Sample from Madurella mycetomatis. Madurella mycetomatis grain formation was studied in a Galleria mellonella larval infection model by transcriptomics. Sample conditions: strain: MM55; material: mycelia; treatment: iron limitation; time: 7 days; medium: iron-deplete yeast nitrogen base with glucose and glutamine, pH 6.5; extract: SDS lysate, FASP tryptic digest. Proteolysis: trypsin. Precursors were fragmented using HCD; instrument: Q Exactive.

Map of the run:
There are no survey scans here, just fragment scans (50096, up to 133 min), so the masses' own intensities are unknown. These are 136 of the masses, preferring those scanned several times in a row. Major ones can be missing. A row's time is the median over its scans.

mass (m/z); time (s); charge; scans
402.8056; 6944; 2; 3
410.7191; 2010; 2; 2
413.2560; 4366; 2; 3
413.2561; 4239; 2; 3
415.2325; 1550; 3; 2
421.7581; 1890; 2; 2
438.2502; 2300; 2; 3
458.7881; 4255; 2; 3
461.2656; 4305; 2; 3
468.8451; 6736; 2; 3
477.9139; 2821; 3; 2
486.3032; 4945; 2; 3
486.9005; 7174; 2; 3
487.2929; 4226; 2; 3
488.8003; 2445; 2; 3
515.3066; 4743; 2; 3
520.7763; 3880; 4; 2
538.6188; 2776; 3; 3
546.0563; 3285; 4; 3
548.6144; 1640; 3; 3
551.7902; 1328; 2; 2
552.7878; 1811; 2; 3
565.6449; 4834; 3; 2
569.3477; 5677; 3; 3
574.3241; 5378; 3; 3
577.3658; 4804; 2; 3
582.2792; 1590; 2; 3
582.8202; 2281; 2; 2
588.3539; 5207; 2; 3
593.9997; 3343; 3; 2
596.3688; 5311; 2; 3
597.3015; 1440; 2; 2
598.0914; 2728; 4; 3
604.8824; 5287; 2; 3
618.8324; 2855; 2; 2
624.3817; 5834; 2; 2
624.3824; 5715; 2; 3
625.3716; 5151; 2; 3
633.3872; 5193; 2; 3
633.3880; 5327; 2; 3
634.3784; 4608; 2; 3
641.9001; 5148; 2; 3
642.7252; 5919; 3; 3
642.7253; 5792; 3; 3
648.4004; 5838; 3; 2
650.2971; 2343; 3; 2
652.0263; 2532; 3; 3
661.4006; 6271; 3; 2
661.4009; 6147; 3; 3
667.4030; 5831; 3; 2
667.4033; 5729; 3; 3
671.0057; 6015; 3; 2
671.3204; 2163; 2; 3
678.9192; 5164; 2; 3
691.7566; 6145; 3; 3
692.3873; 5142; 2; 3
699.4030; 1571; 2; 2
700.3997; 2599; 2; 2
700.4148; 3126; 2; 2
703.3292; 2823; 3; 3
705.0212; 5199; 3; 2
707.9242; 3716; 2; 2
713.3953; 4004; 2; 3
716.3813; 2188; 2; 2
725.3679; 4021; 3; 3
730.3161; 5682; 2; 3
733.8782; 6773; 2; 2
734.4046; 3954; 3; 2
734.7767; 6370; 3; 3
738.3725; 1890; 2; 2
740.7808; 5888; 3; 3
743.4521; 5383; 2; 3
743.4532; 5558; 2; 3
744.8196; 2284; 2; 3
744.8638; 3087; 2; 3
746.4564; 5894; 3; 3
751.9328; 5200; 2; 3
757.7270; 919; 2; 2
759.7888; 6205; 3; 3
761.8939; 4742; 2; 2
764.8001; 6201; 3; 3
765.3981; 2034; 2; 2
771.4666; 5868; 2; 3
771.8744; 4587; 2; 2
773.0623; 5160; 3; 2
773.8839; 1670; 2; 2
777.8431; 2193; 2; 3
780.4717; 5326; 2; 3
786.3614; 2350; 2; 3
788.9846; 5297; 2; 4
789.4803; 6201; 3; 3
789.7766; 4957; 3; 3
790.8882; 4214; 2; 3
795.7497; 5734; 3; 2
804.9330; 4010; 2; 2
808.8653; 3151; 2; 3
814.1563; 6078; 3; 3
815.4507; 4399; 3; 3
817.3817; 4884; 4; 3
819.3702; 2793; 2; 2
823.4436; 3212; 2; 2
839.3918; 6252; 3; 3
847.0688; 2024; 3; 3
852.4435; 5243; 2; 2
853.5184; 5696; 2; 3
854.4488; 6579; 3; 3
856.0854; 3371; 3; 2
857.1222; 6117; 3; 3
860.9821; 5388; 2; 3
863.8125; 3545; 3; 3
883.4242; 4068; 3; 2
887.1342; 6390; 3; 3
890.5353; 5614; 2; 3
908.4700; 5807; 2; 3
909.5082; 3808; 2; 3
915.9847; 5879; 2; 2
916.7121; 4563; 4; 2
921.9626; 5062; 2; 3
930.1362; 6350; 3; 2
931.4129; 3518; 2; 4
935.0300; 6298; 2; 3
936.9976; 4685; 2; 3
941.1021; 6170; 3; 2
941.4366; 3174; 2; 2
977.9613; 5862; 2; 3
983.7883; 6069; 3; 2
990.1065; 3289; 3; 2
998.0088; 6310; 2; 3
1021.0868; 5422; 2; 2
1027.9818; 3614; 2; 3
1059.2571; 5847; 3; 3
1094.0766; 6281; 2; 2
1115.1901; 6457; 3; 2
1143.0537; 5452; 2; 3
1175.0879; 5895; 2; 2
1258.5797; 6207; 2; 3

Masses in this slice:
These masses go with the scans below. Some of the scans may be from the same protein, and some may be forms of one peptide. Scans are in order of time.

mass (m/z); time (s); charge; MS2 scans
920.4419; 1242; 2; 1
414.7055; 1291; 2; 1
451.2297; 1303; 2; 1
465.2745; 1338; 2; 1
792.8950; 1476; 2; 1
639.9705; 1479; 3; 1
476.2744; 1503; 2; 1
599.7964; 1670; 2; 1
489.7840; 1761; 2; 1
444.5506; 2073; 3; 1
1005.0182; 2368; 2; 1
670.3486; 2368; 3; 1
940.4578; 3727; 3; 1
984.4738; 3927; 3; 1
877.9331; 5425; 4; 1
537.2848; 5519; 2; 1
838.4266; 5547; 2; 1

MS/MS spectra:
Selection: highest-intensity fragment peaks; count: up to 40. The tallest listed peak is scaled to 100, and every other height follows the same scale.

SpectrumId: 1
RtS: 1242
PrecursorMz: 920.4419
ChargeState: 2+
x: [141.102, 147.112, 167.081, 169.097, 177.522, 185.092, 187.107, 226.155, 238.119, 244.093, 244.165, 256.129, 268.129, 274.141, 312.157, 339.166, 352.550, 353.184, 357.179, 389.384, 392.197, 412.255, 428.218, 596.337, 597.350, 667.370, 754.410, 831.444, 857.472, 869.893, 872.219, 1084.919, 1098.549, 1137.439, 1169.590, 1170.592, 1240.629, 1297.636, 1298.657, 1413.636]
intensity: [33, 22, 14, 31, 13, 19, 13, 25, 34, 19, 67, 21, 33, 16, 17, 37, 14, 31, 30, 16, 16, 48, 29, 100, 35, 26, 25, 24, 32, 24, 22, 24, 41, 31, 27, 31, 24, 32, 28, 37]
Annotation:
m/z 147.11: y1
m/z 244.17: y2
m/z 412.26: y4
m/z 596.34: y6
m/z 667.37: y7
m/z 754.41: y8
m/z 1098.55: y12
m/z 1169.59: y13
m/z 1240.63: y14
m/z 1297.64: y15
m/z 169.10: b2
m/z 256.13: b3
m/z 357.18: b4
m/z 428.22: b5
m/z 226.16: y2-H2O
m/z 238.12: b3-H2O
m/z 339.17: b4-H2O
m/z 141.10: a2
m/z 167.08: int(PS-H2O)
m/z 185.09: int(PS)
m/z 244.09: int(AN[+0.9840]G)
m/z 353.18: int(APSP)
m/z 1170.59: y13 isotope
Possible identities:
1. APSTAN[+0.9840]GAAGASESAPSPAPK | 0.85
Protein: Uncharacterized protein (MMYC01_200092, A0A150ASM1)

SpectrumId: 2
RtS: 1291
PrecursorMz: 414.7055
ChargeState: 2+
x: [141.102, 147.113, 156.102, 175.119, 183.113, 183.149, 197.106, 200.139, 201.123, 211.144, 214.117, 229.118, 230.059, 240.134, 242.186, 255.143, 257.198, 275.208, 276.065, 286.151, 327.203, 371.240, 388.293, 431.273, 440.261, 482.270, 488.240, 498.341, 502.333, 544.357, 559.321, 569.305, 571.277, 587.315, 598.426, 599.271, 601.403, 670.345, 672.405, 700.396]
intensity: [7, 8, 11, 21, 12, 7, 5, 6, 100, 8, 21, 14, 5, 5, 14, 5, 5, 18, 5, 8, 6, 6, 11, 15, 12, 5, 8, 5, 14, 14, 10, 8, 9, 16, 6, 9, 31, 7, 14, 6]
Annotation:
m/z 175.12: y1
m/z 440.26: y4
m/z 276.07: b2
m/z 255.14: y2-NH3
Possible identities:
1. C[+57.0215]DIPAPR | 0.90
Protein: Pre-mRNA-splicing factor srp1 (MMYC01_210192, A0A175VNZ4)

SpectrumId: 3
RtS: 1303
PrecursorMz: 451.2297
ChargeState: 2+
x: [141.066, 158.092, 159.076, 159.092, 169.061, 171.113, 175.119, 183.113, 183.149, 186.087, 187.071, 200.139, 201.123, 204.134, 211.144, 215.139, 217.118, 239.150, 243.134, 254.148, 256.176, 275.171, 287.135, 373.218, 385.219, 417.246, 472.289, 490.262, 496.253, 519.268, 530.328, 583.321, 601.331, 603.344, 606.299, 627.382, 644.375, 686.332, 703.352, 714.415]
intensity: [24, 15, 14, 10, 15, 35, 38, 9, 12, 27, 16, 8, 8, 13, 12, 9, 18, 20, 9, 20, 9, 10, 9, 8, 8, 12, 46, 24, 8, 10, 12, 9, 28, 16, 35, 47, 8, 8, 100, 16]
Annotation:
m/z 175.12: y1
m/z 519.27: y4
m/z 606.30: y5
m/z 703.35: y6
m/z 158.09: y1-NH3
m/z 686.33: y6-NH3
m/z 171.11: a2
m/z 159.09: imm(W)
Possible identities:
1. TPPSASWR | 0.99
Protein: Pre-mRNA-splicing factor srp1 (MMYC01_210192, A0A175VNZ4)

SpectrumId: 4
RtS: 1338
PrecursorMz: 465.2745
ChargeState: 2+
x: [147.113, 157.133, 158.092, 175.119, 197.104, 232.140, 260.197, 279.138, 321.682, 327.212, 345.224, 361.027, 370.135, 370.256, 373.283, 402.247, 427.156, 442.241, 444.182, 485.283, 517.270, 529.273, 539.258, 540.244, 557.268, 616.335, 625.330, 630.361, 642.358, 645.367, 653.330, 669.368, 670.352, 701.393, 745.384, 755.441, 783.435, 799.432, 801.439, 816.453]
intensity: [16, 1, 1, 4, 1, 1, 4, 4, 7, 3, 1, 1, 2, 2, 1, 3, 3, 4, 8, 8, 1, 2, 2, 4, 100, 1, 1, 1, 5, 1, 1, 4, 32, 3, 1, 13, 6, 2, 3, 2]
Annotation:
m/z 147.11: y1
m/z 260.20: y2
m/z 373.28: y3
m/z 816.45: y7
m/z 327.21: b3
m/z 442.24: b4
m/z 557.27: b5
m/z 279.14: b5++
m/z 670.35: b6
m/z 783.44: b7
m/z 799.43: y7-NH3
m/z 539.26: b5-H2O
m/z 540.24: b5-NH3
m/z 653.33: b6-NH3
m/z 529.27: a5
m/z 642.36: a6
m/z 755.44: a7
m/z 444.18: int(GRDD)
Possible identities:
1. IGRDDILK | 0.99
Protein: Pre-mRNA-splicing factor srp1 (MMYC01_210192, A0A175VNZ4)

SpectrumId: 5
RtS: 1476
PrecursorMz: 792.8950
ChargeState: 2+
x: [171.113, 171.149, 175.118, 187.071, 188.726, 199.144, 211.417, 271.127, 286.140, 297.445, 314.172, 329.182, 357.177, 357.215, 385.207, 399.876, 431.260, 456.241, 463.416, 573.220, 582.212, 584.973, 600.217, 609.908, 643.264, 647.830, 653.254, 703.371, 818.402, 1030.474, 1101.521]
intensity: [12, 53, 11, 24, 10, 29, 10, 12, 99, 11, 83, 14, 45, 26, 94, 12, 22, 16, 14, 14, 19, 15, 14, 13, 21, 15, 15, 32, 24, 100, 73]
Annotation:
m/z 431.26: y4
m/z 703.37: y8
m/z 818.40: y9
m/z 1030.47: y11
m/z 1101.52: y12
m/z 199.14: b2
m/z 314.17: b3
m/z 385.21: b4
m/z 171.15: a2
m/z 357.22: a4
m/z 171.11: int(AV)
m/z 187.07: int(DA)
m/z 286.14: int(VDA)
m/z 357.18: int(DAVA)
Possible identities:
1. VVDAVAPDDGSGAANVK | 0.99
Protein: CTD kinase subunit gamma (MMYC01_201176, A0A175WGA9)

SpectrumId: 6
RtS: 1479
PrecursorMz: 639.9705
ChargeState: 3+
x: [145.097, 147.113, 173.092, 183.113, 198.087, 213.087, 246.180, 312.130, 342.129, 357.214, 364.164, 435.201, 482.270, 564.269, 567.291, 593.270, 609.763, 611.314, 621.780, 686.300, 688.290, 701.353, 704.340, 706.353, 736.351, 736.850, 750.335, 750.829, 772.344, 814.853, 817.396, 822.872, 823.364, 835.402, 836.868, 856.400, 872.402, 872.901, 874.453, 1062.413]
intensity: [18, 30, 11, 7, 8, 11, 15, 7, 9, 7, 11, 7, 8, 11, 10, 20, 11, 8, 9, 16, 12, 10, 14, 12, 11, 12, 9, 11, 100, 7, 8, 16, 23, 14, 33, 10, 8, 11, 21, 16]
Annotation:
m/z 147.11: y1
m/z 246.18: y2
m/z 173.09: b2
m/z 688.29: b6
m/z 1062.41: b10
m/z 609.76: b11++
m/z 772.34: b14++
m/z 836.87: b15++
m/z 357.21: y3-H2O
m/z 145.10: a2
m/z 213.09: int(PD)
m/z 342.13: int(PDE)
m/z 482.27: int(DRLP)
Possible identities:
1. TAEDRDGAMDRLPDEVK | 0.90
Protein: Uncharacterized protein (MMYC01_200092, A0A150ASM1)

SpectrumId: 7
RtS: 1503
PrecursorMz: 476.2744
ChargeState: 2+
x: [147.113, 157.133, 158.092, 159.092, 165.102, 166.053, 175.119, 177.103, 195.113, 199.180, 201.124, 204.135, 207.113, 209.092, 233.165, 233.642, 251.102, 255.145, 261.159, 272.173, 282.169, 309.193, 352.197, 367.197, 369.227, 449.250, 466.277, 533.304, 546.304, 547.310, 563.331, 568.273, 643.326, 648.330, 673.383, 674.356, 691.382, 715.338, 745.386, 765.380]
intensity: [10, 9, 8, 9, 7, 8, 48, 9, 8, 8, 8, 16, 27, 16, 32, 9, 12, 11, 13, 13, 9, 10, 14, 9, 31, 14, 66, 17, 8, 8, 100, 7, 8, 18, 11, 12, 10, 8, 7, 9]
Annotation:
m/z 175.12: y1
m/z 272.17: y2
m/z 369.23: y3
m/z 466.28: y4
m/z 233.64: y4++
m/z 563.33: y5
m/z 282.17: y5++
m/z 691.38: y6
m/z 261.16: b2
m/z 158.09: y1-NH3
m/z 255.15: y2-NH3
m/z 352.20: y3-NH3
m/z 449.25: y4-NH3
m/z 546.30: y5-NH3
m/z 674.36: y6-NH3
m/z 233.17: a2
m/z 195.11: int(PP)
Possible identities:
1. IFQPPPPR | 0.99
Protein: Uncharacterized protein (MMYC01_200092, A0A150ASM1)

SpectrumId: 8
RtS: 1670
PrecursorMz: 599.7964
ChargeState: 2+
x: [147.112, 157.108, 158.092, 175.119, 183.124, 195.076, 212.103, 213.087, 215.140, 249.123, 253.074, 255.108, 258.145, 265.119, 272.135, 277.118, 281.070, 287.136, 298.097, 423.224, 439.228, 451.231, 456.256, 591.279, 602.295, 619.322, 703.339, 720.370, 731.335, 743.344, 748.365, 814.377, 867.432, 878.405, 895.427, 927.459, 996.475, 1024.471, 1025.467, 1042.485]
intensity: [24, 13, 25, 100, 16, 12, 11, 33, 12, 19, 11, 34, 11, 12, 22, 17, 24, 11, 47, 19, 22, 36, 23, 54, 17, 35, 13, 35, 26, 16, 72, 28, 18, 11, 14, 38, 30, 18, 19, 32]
Annotation:
m/z 175.12: y1
m/z 451.23: y3
m/z 743.34: y5
m/z 814.38: y6
m/z 927.46: y7
m/z 1042.49: y8
m/z 272.14: b2
m/z 456.26: b4
m/z 619.32: b5
m/z 748.37: b6
m/z 895.43: b7
m/z 1024.47: b8
m/z 157.11: y1-H2O
m/z 158.09: y1-NH3
m/z 287.14: y2-NH3
m/z 1025.47: y8-NH3
m/z 255.11: b2-NH3
m/z 439.23: b4-NH3
m/z 602.30: b5-NH3
m/z 731.34: b6-NH3
m/z 878.41: b7-NH3
m/z 720.37: a6
m/z 867.43: a7
m/z 996.48: a8
m/z 591.28: precursor-NH3++
m/z 249.12: int(EF-CO)
m/z 277.12: int(EF)
Possible identities:
1. RDLAYEFER | 0.99
Protein: Pre-mRNA-splicing factor srp1 (MMYC01_210192, A0A175VNZ4)

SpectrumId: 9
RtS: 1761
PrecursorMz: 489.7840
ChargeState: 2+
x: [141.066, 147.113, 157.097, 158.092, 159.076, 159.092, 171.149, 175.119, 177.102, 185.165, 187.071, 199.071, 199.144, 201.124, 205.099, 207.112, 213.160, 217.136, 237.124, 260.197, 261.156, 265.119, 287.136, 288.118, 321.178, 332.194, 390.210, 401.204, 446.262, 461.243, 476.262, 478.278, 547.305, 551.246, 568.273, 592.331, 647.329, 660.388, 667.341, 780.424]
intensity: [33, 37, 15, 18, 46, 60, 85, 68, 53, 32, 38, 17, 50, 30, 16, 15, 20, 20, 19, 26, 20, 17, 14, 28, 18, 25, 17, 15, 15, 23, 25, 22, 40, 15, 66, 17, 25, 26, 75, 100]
Annotation:
m/z 175.12: y1
m/z 568.27: y4
m/z 667.34: y5
m/z 780.42: y6
m/z 199.14: b2
m/z 158.09: y1-NH3
m/z 287.14: y2-NH3
m/z 551.25: y4-NH3
m/z 171.15: a2
Possible identities:
1. VVIVTYER | 0.99
Protein: O-acetyl-ADP-ribose deacetylase MACROD1 (MMYC01_209948, A0A175VTH5)

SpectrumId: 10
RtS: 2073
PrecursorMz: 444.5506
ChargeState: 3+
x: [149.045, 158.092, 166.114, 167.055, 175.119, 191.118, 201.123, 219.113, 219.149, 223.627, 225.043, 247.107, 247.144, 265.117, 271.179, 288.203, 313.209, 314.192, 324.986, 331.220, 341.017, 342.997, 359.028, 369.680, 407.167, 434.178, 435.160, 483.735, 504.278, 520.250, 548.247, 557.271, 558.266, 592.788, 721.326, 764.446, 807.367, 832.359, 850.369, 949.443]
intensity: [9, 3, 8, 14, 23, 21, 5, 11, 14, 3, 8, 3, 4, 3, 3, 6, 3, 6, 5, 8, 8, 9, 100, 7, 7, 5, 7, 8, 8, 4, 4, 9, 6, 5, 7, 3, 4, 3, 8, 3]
Annotation:
m/z 175.12: y1
m/z 331.22: y2
m/z 166.11: y2++
m/z 223.63: y3++
m/z 369.68: y5++
m/z 483.74: y7++
m/z 557.27: y8++
m/z 592.79: y9++
m/z 219.11: b2
m/z 158.09: y1-NH3
m/z 313.21: y2-H2O
m/z 314.19: y2-NH3
m/z 558.27: y4-NH3
m/z 721.33: y5-NH3
m/z 850.37: y6-NH3
m/z 949.44: y7-NH3
m/z 191.12: a2
Possible identities:
1. FAFVEYEDRR | 0.99
Protein: Pre-mRNA-splicing factor srp1 (MMYC01_210192, A0A175VNZ4)

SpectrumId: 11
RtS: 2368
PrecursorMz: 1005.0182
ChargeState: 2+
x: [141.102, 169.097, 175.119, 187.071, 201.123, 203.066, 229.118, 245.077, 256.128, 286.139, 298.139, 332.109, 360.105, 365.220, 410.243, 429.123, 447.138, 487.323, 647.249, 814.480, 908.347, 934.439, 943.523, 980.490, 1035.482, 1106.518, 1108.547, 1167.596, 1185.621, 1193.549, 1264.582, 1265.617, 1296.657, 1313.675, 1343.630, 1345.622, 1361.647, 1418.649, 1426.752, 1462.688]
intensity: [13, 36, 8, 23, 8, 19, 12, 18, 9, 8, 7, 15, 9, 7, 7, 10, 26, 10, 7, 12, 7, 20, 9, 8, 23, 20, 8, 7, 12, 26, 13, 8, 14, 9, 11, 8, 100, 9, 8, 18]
Annotation:
m/z 487.32: y4
m/z 814.48: y7
m/z 943.52: y8
m/z 1185.62: y10
m/z 1313.68: y11
m/z 1426.75: y12
m/z 187.07: b2
m/z 286.14: b3
m/z 1167.60: y10-H2O
m/z 1296.66: y11-NH3
Possible identities:
1. GEVEPAIQQNEAQQNLLK | 0.90
Protein: Uncharacterized protein (MMYC01_200092, A0A150ASM1)
Likely co-fragmented peptide: SDEDVTPASATGSSWVNER, charge 2, m/z 1004.45; its peaks: y1 175.12, b2 203.07, b3 332.11, b4 447.14, b6 647.25, y8 934.44, y9 1035.48, y10 1106.52, y11 1193.55, y12 1264.58, y13 1361.65, y14 1462.69

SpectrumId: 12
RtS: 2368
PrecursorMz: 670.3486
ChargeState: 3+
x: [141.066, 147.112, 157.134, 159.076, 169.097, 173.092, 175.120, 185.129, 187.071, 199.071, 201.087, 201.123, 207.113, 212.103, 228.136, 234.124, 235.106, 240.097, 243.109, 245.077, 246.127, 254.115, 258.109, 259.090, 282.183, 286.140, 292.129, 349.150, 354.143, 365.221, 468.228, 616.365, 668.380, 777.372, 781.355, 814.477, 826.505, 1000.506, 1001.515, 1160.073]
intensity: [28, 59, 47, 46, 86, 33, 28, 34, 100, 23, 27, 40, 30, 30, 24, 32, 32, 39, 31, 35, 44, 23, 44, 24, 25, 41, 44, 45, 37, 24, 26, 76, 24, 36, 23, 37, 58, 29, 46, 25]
Same neutral mass as scan 11, at another charge and at about the same time. Recurring here: scan 11's b2, b3 and y7.
Annotation:
m/z 147.11: y1
m/z 814.48: y7
m/z 187.07: b2
m/z 286.14: b3
m/z 159.08: a2
Possible identities:
1. GEVEPAIQQNEAQQNLLK | 0.60
Protein: Uncharacterized protein (MMYC01_200092, A0A150ASM1), if the peptide is right

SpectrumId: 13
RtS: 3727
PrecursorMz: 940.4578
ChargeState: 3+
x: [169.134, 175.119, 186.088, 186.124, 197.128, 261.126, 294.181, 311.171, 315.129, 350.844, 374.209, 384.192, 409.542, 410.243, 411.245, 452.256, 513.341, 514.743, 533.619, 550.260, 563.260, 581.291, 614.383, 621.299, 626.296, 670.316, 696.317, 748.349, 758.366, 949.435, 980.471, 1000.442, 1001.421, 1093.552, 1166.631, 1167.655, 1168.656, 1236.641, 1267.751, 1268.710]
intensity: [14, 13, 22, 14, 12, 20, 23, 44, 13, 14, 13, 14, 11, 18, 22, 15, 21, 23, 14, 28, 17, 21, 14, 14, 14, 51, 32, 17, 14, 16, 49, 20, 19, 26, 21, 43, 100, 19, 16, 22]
Annotation:
m/z 294.18: y2
m/z 452.26: y4
m/z 581.29: y5
m/z 696.32: y6
m/z 980.47: y9
m/z 1093.55: y10
m/z 670.32: b8
m/z 186.09: int(AGG)
Possible identities:
1. PTTAAGGNPFGGAAAGQSAAALGQVDESAFK | 0.60
Protein: Uncharacterized protein (MMYC01_200092, A0A150ASM1), if the peptide is right

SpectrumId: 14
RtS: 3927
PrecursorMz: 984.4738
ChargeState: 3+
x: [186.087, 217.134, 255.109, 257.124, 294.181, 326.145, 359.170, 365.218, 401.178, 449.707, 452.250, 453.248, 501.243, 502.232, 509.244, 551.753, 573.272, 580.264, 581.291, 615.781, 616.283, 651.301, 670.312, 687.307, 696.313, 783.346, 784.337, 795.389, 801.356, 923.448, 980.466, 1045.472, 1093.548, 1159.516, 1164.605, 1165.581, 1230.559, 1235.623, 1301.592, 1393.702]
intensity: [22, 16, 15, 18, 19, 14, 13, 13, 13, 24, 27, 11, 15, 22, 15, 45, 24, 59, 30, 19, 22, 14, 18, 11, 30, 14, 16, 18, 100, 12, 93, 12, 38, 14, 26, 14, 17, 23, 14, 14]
Annotation:
m/z 294.18: y2
m/z 365.22: y3
m/z 452.25: y4
m/z 581.29: y5
m/z 696.31: y6
m/z 795.39: y7
m/z 923.45: y8
m/z 980.47: y9
m/z 1093.55: y10
m/z 1235.62: y12
m/z 1393.70: y14
m/z 502.23: b5
m/z 573.27: b6
m/z 687.31: b8
m/z 801.36: b9
m/z 1045.47: b11
m/z 1159.52: b13
m/z 1230.56: b14
m/z 1301.59: b15
m/z 783.35: b9-H2O
m/z 784.34: b9-NH3
m/z 186.09: int(GQ)
m/z 257.12: int(AGQ)
m/z 326.15: int(GGNP)
m/z 359.17: int(NPF)
m/z 501.24: int(PFGGAA)
Possible identities:
1. MPTTAAGGNPFGGAAAGQSAAALGQVDESAFK selected as M+1 | 0.65
2. PMTTAAGGNPFGGAAAGQSAAALGQVDESAFK selected as M+1 | 0.35
The order of two neighbouring residues is in doubt.
Protein: Uncharacterized protein (MMYC01_200092, A0A150ASM1), if the peptide is right

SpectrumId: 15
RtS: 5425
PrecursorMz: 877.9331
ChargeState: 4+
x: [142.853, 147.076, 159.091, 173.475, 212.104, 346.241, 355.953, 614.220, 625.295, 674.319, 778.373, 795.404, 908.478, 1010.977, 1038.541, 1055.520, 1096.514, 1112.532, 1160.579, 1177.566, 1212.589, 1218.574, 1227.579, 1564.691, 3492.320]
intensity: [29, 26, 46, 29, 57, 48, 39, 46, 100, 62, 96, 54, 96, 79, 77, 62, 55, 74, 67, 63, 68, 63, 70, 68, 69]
Annotation:
m/z 346.24: y3
m/z 1177.57: y20++
m/z 212.10: b2
m/z 625.30: b6
m/z 795.40: b8
m/z 908.48: b9
m/z 1010.98: y17-NH3++
m/z 1218.57: y21-NH3++
m/z 778.37: b8-NH3
m/z 1038.54: b10-NH3
Possible identities:
1. NPADNIIGLFVMNAQSDEQVRDLFTEEDKAK selected as M+1 | 0.35
2. NPADNIIGLFVMNAQ[+0.9840]SDEQVRDLFTEEDKAK | 0.10
3. NPADNIIGLFVMN[+0.9840]AQSDEQVRDLFTEEDKAK | 0.10
4. NPADNIIGLFVMNAQSDEQ[+0.9840]VRDLFTEEDKAK | 0.05
The 1 Da shift has two readings: isotope or deamidation.
Protein: Uncharacterized protein (MMYC01_200092, A0A150ASM1), if the peptide is right

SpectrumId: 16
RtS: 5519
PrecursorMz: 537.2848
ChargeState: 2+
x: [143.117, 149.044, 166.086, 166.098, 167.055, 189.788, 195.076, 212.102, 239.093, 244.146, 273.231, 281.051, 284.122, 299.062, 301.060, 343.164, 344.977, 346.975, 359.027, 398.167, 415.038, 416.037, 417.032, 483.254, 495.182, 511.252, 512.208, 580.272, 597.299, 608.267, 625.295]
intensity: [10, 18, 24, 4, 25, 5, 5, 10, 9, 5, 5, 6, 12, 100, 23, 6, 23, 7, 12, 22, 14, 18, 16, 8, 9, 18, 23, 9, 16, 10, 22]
Annotation:
m/z 166.09: y1
m/z 212.10: b2
m/z 398.17: b4
m/z 512.21: b5
m/z 625.30: b6
m/z 195.08: b2-NH3
m/z 495.18: b5-NH3
m/z 608.27: b6-NH3
m/z 597.30: a6
m/z 284.12: int(PAD)
m/z 511.25: int(PADNI)
Possible identities:
1. NPADNIIGLF | 0.99
Protein: Uncharacterized protein (MMYC01_200092, A0A150ASM1)

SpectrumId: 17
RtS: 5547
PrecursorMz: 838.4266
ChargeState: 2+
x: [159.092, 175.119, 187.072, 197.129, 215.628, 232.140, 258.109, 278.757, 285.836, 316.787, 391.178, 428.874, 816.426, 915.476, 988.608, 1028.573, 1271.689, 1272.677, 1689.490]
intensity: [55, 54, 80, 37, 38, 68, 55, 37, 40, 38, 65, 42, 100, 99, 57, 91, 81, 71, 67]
Annotation:
m/z 175.12: y1
m/z 232.14: y2
m/z 816.43: y7
m/z 1028.57: y9
m/z 1271.69: y11
m/z 187.07: b2
m/z 258.11: b3
m/z 391.18: int(FGW)
m/z 159.09: imm(W)
Possible identities:
1. DAAFGWLVLEVQDGR | 0.99
Protein: Uncharacterized protein (MMYC01_200092, A0A150ASM1)

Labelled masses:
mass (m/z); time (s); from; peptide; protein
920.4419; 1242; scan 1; APSTAN[+0.9840]GAAGASESAPSPAPK; Uncharacterized protein (A0A150ASM1)
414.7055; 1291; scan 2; C[+57.0215]DIPAPR; Pre-mRNA-splicing factor srp1 (A0A175VNZ4)
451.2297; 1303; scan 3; TPPSASWR; Pre-mRNA-splicing factor srp1 (A0A175VNZ4)
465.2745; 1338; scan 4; IGRDDILK; Pre-mRNA-splicing factor srp1 (A0A175VNZ4)
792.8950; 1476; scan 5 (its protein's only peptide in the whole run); VVDAVAPDDGSGAANVK; CTD kinase subunit gamma (A0A175WGA9) (rests on one peptide)
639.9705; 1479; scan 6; TAEDRDGAMDRLPDEVK; Uncharacterized protein (A0A150ASM1)
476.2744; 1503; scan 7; IFQPPPPR; Uncharacterized protein (A0A150ASM1)
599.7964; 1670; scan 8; RDLAYEFER; Pre-mRNA-splicing factor srp1 (A0A175VNZ4)
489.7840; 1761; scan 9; VVIVTYER; O-acetyl-ADP-ribose deacetylase MACROD1 (A0A175VTH5)
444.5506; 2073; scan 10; FAFVEYEDRR; Pre-mRNA-splicing factor srp1 (A0A175VNZ4)
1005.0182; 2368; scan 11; GEVEPAIQQNEAQQNLLK; Uncharacterized protein (A0A150ASM1)
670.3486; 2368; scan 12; GEVEPAIQQNEAQQNLLK (uncertain); Uncharacterized protein (A0A150ASM1), if the peptide is right
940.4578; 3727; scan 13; PTTAAGGNPFGGAAAGQSAAALGQVDESAFK (uncertain); Uncharacterized protein (A0A150ASM1), if the peptide is right
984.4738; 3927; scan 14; MPTTAAGGNPFGGAAAGQSAAALGQVDESAFK selected as M+1 (uncertain); Uncharacterized protein (A0A150ASM1), if the peptide is right
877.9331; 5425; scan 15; NPADNIIGLFVMNAQSDEQVRDLFTEEDKAK selected as M+1 (only a guess); Uncharacterized protein (A0A150ASM1), if the peptide is right
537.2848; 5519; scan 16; NPADNIIGLF; Uncharacterized protein (A0A150ASM1)
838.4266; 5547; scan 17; DAAFGWLVLEVQDGR; Uncharacterized protein (A0A150ASM1)

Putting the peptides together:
- Scans 1, 6, 7, 11, 16 and 17: 6 peptides of Uncharacterized protein (MMYC01_200092, A0A150ASM1). These scans cover residues 304-321, 370-384, 476-506, 545-561 and 577-584 of its 669 residues. Scans 12, 13, 14 and 15 may belong here too.
- Scans 2, 3, 4, 8 and 10: 5 peptides of Pre-mRNA-splicing factor srp1 (MMYC01_210192, A0A175VNZ4). These scans cover residues 20-28, 35-41, 48-57, 71-78 and 84-91 of its 153 residues.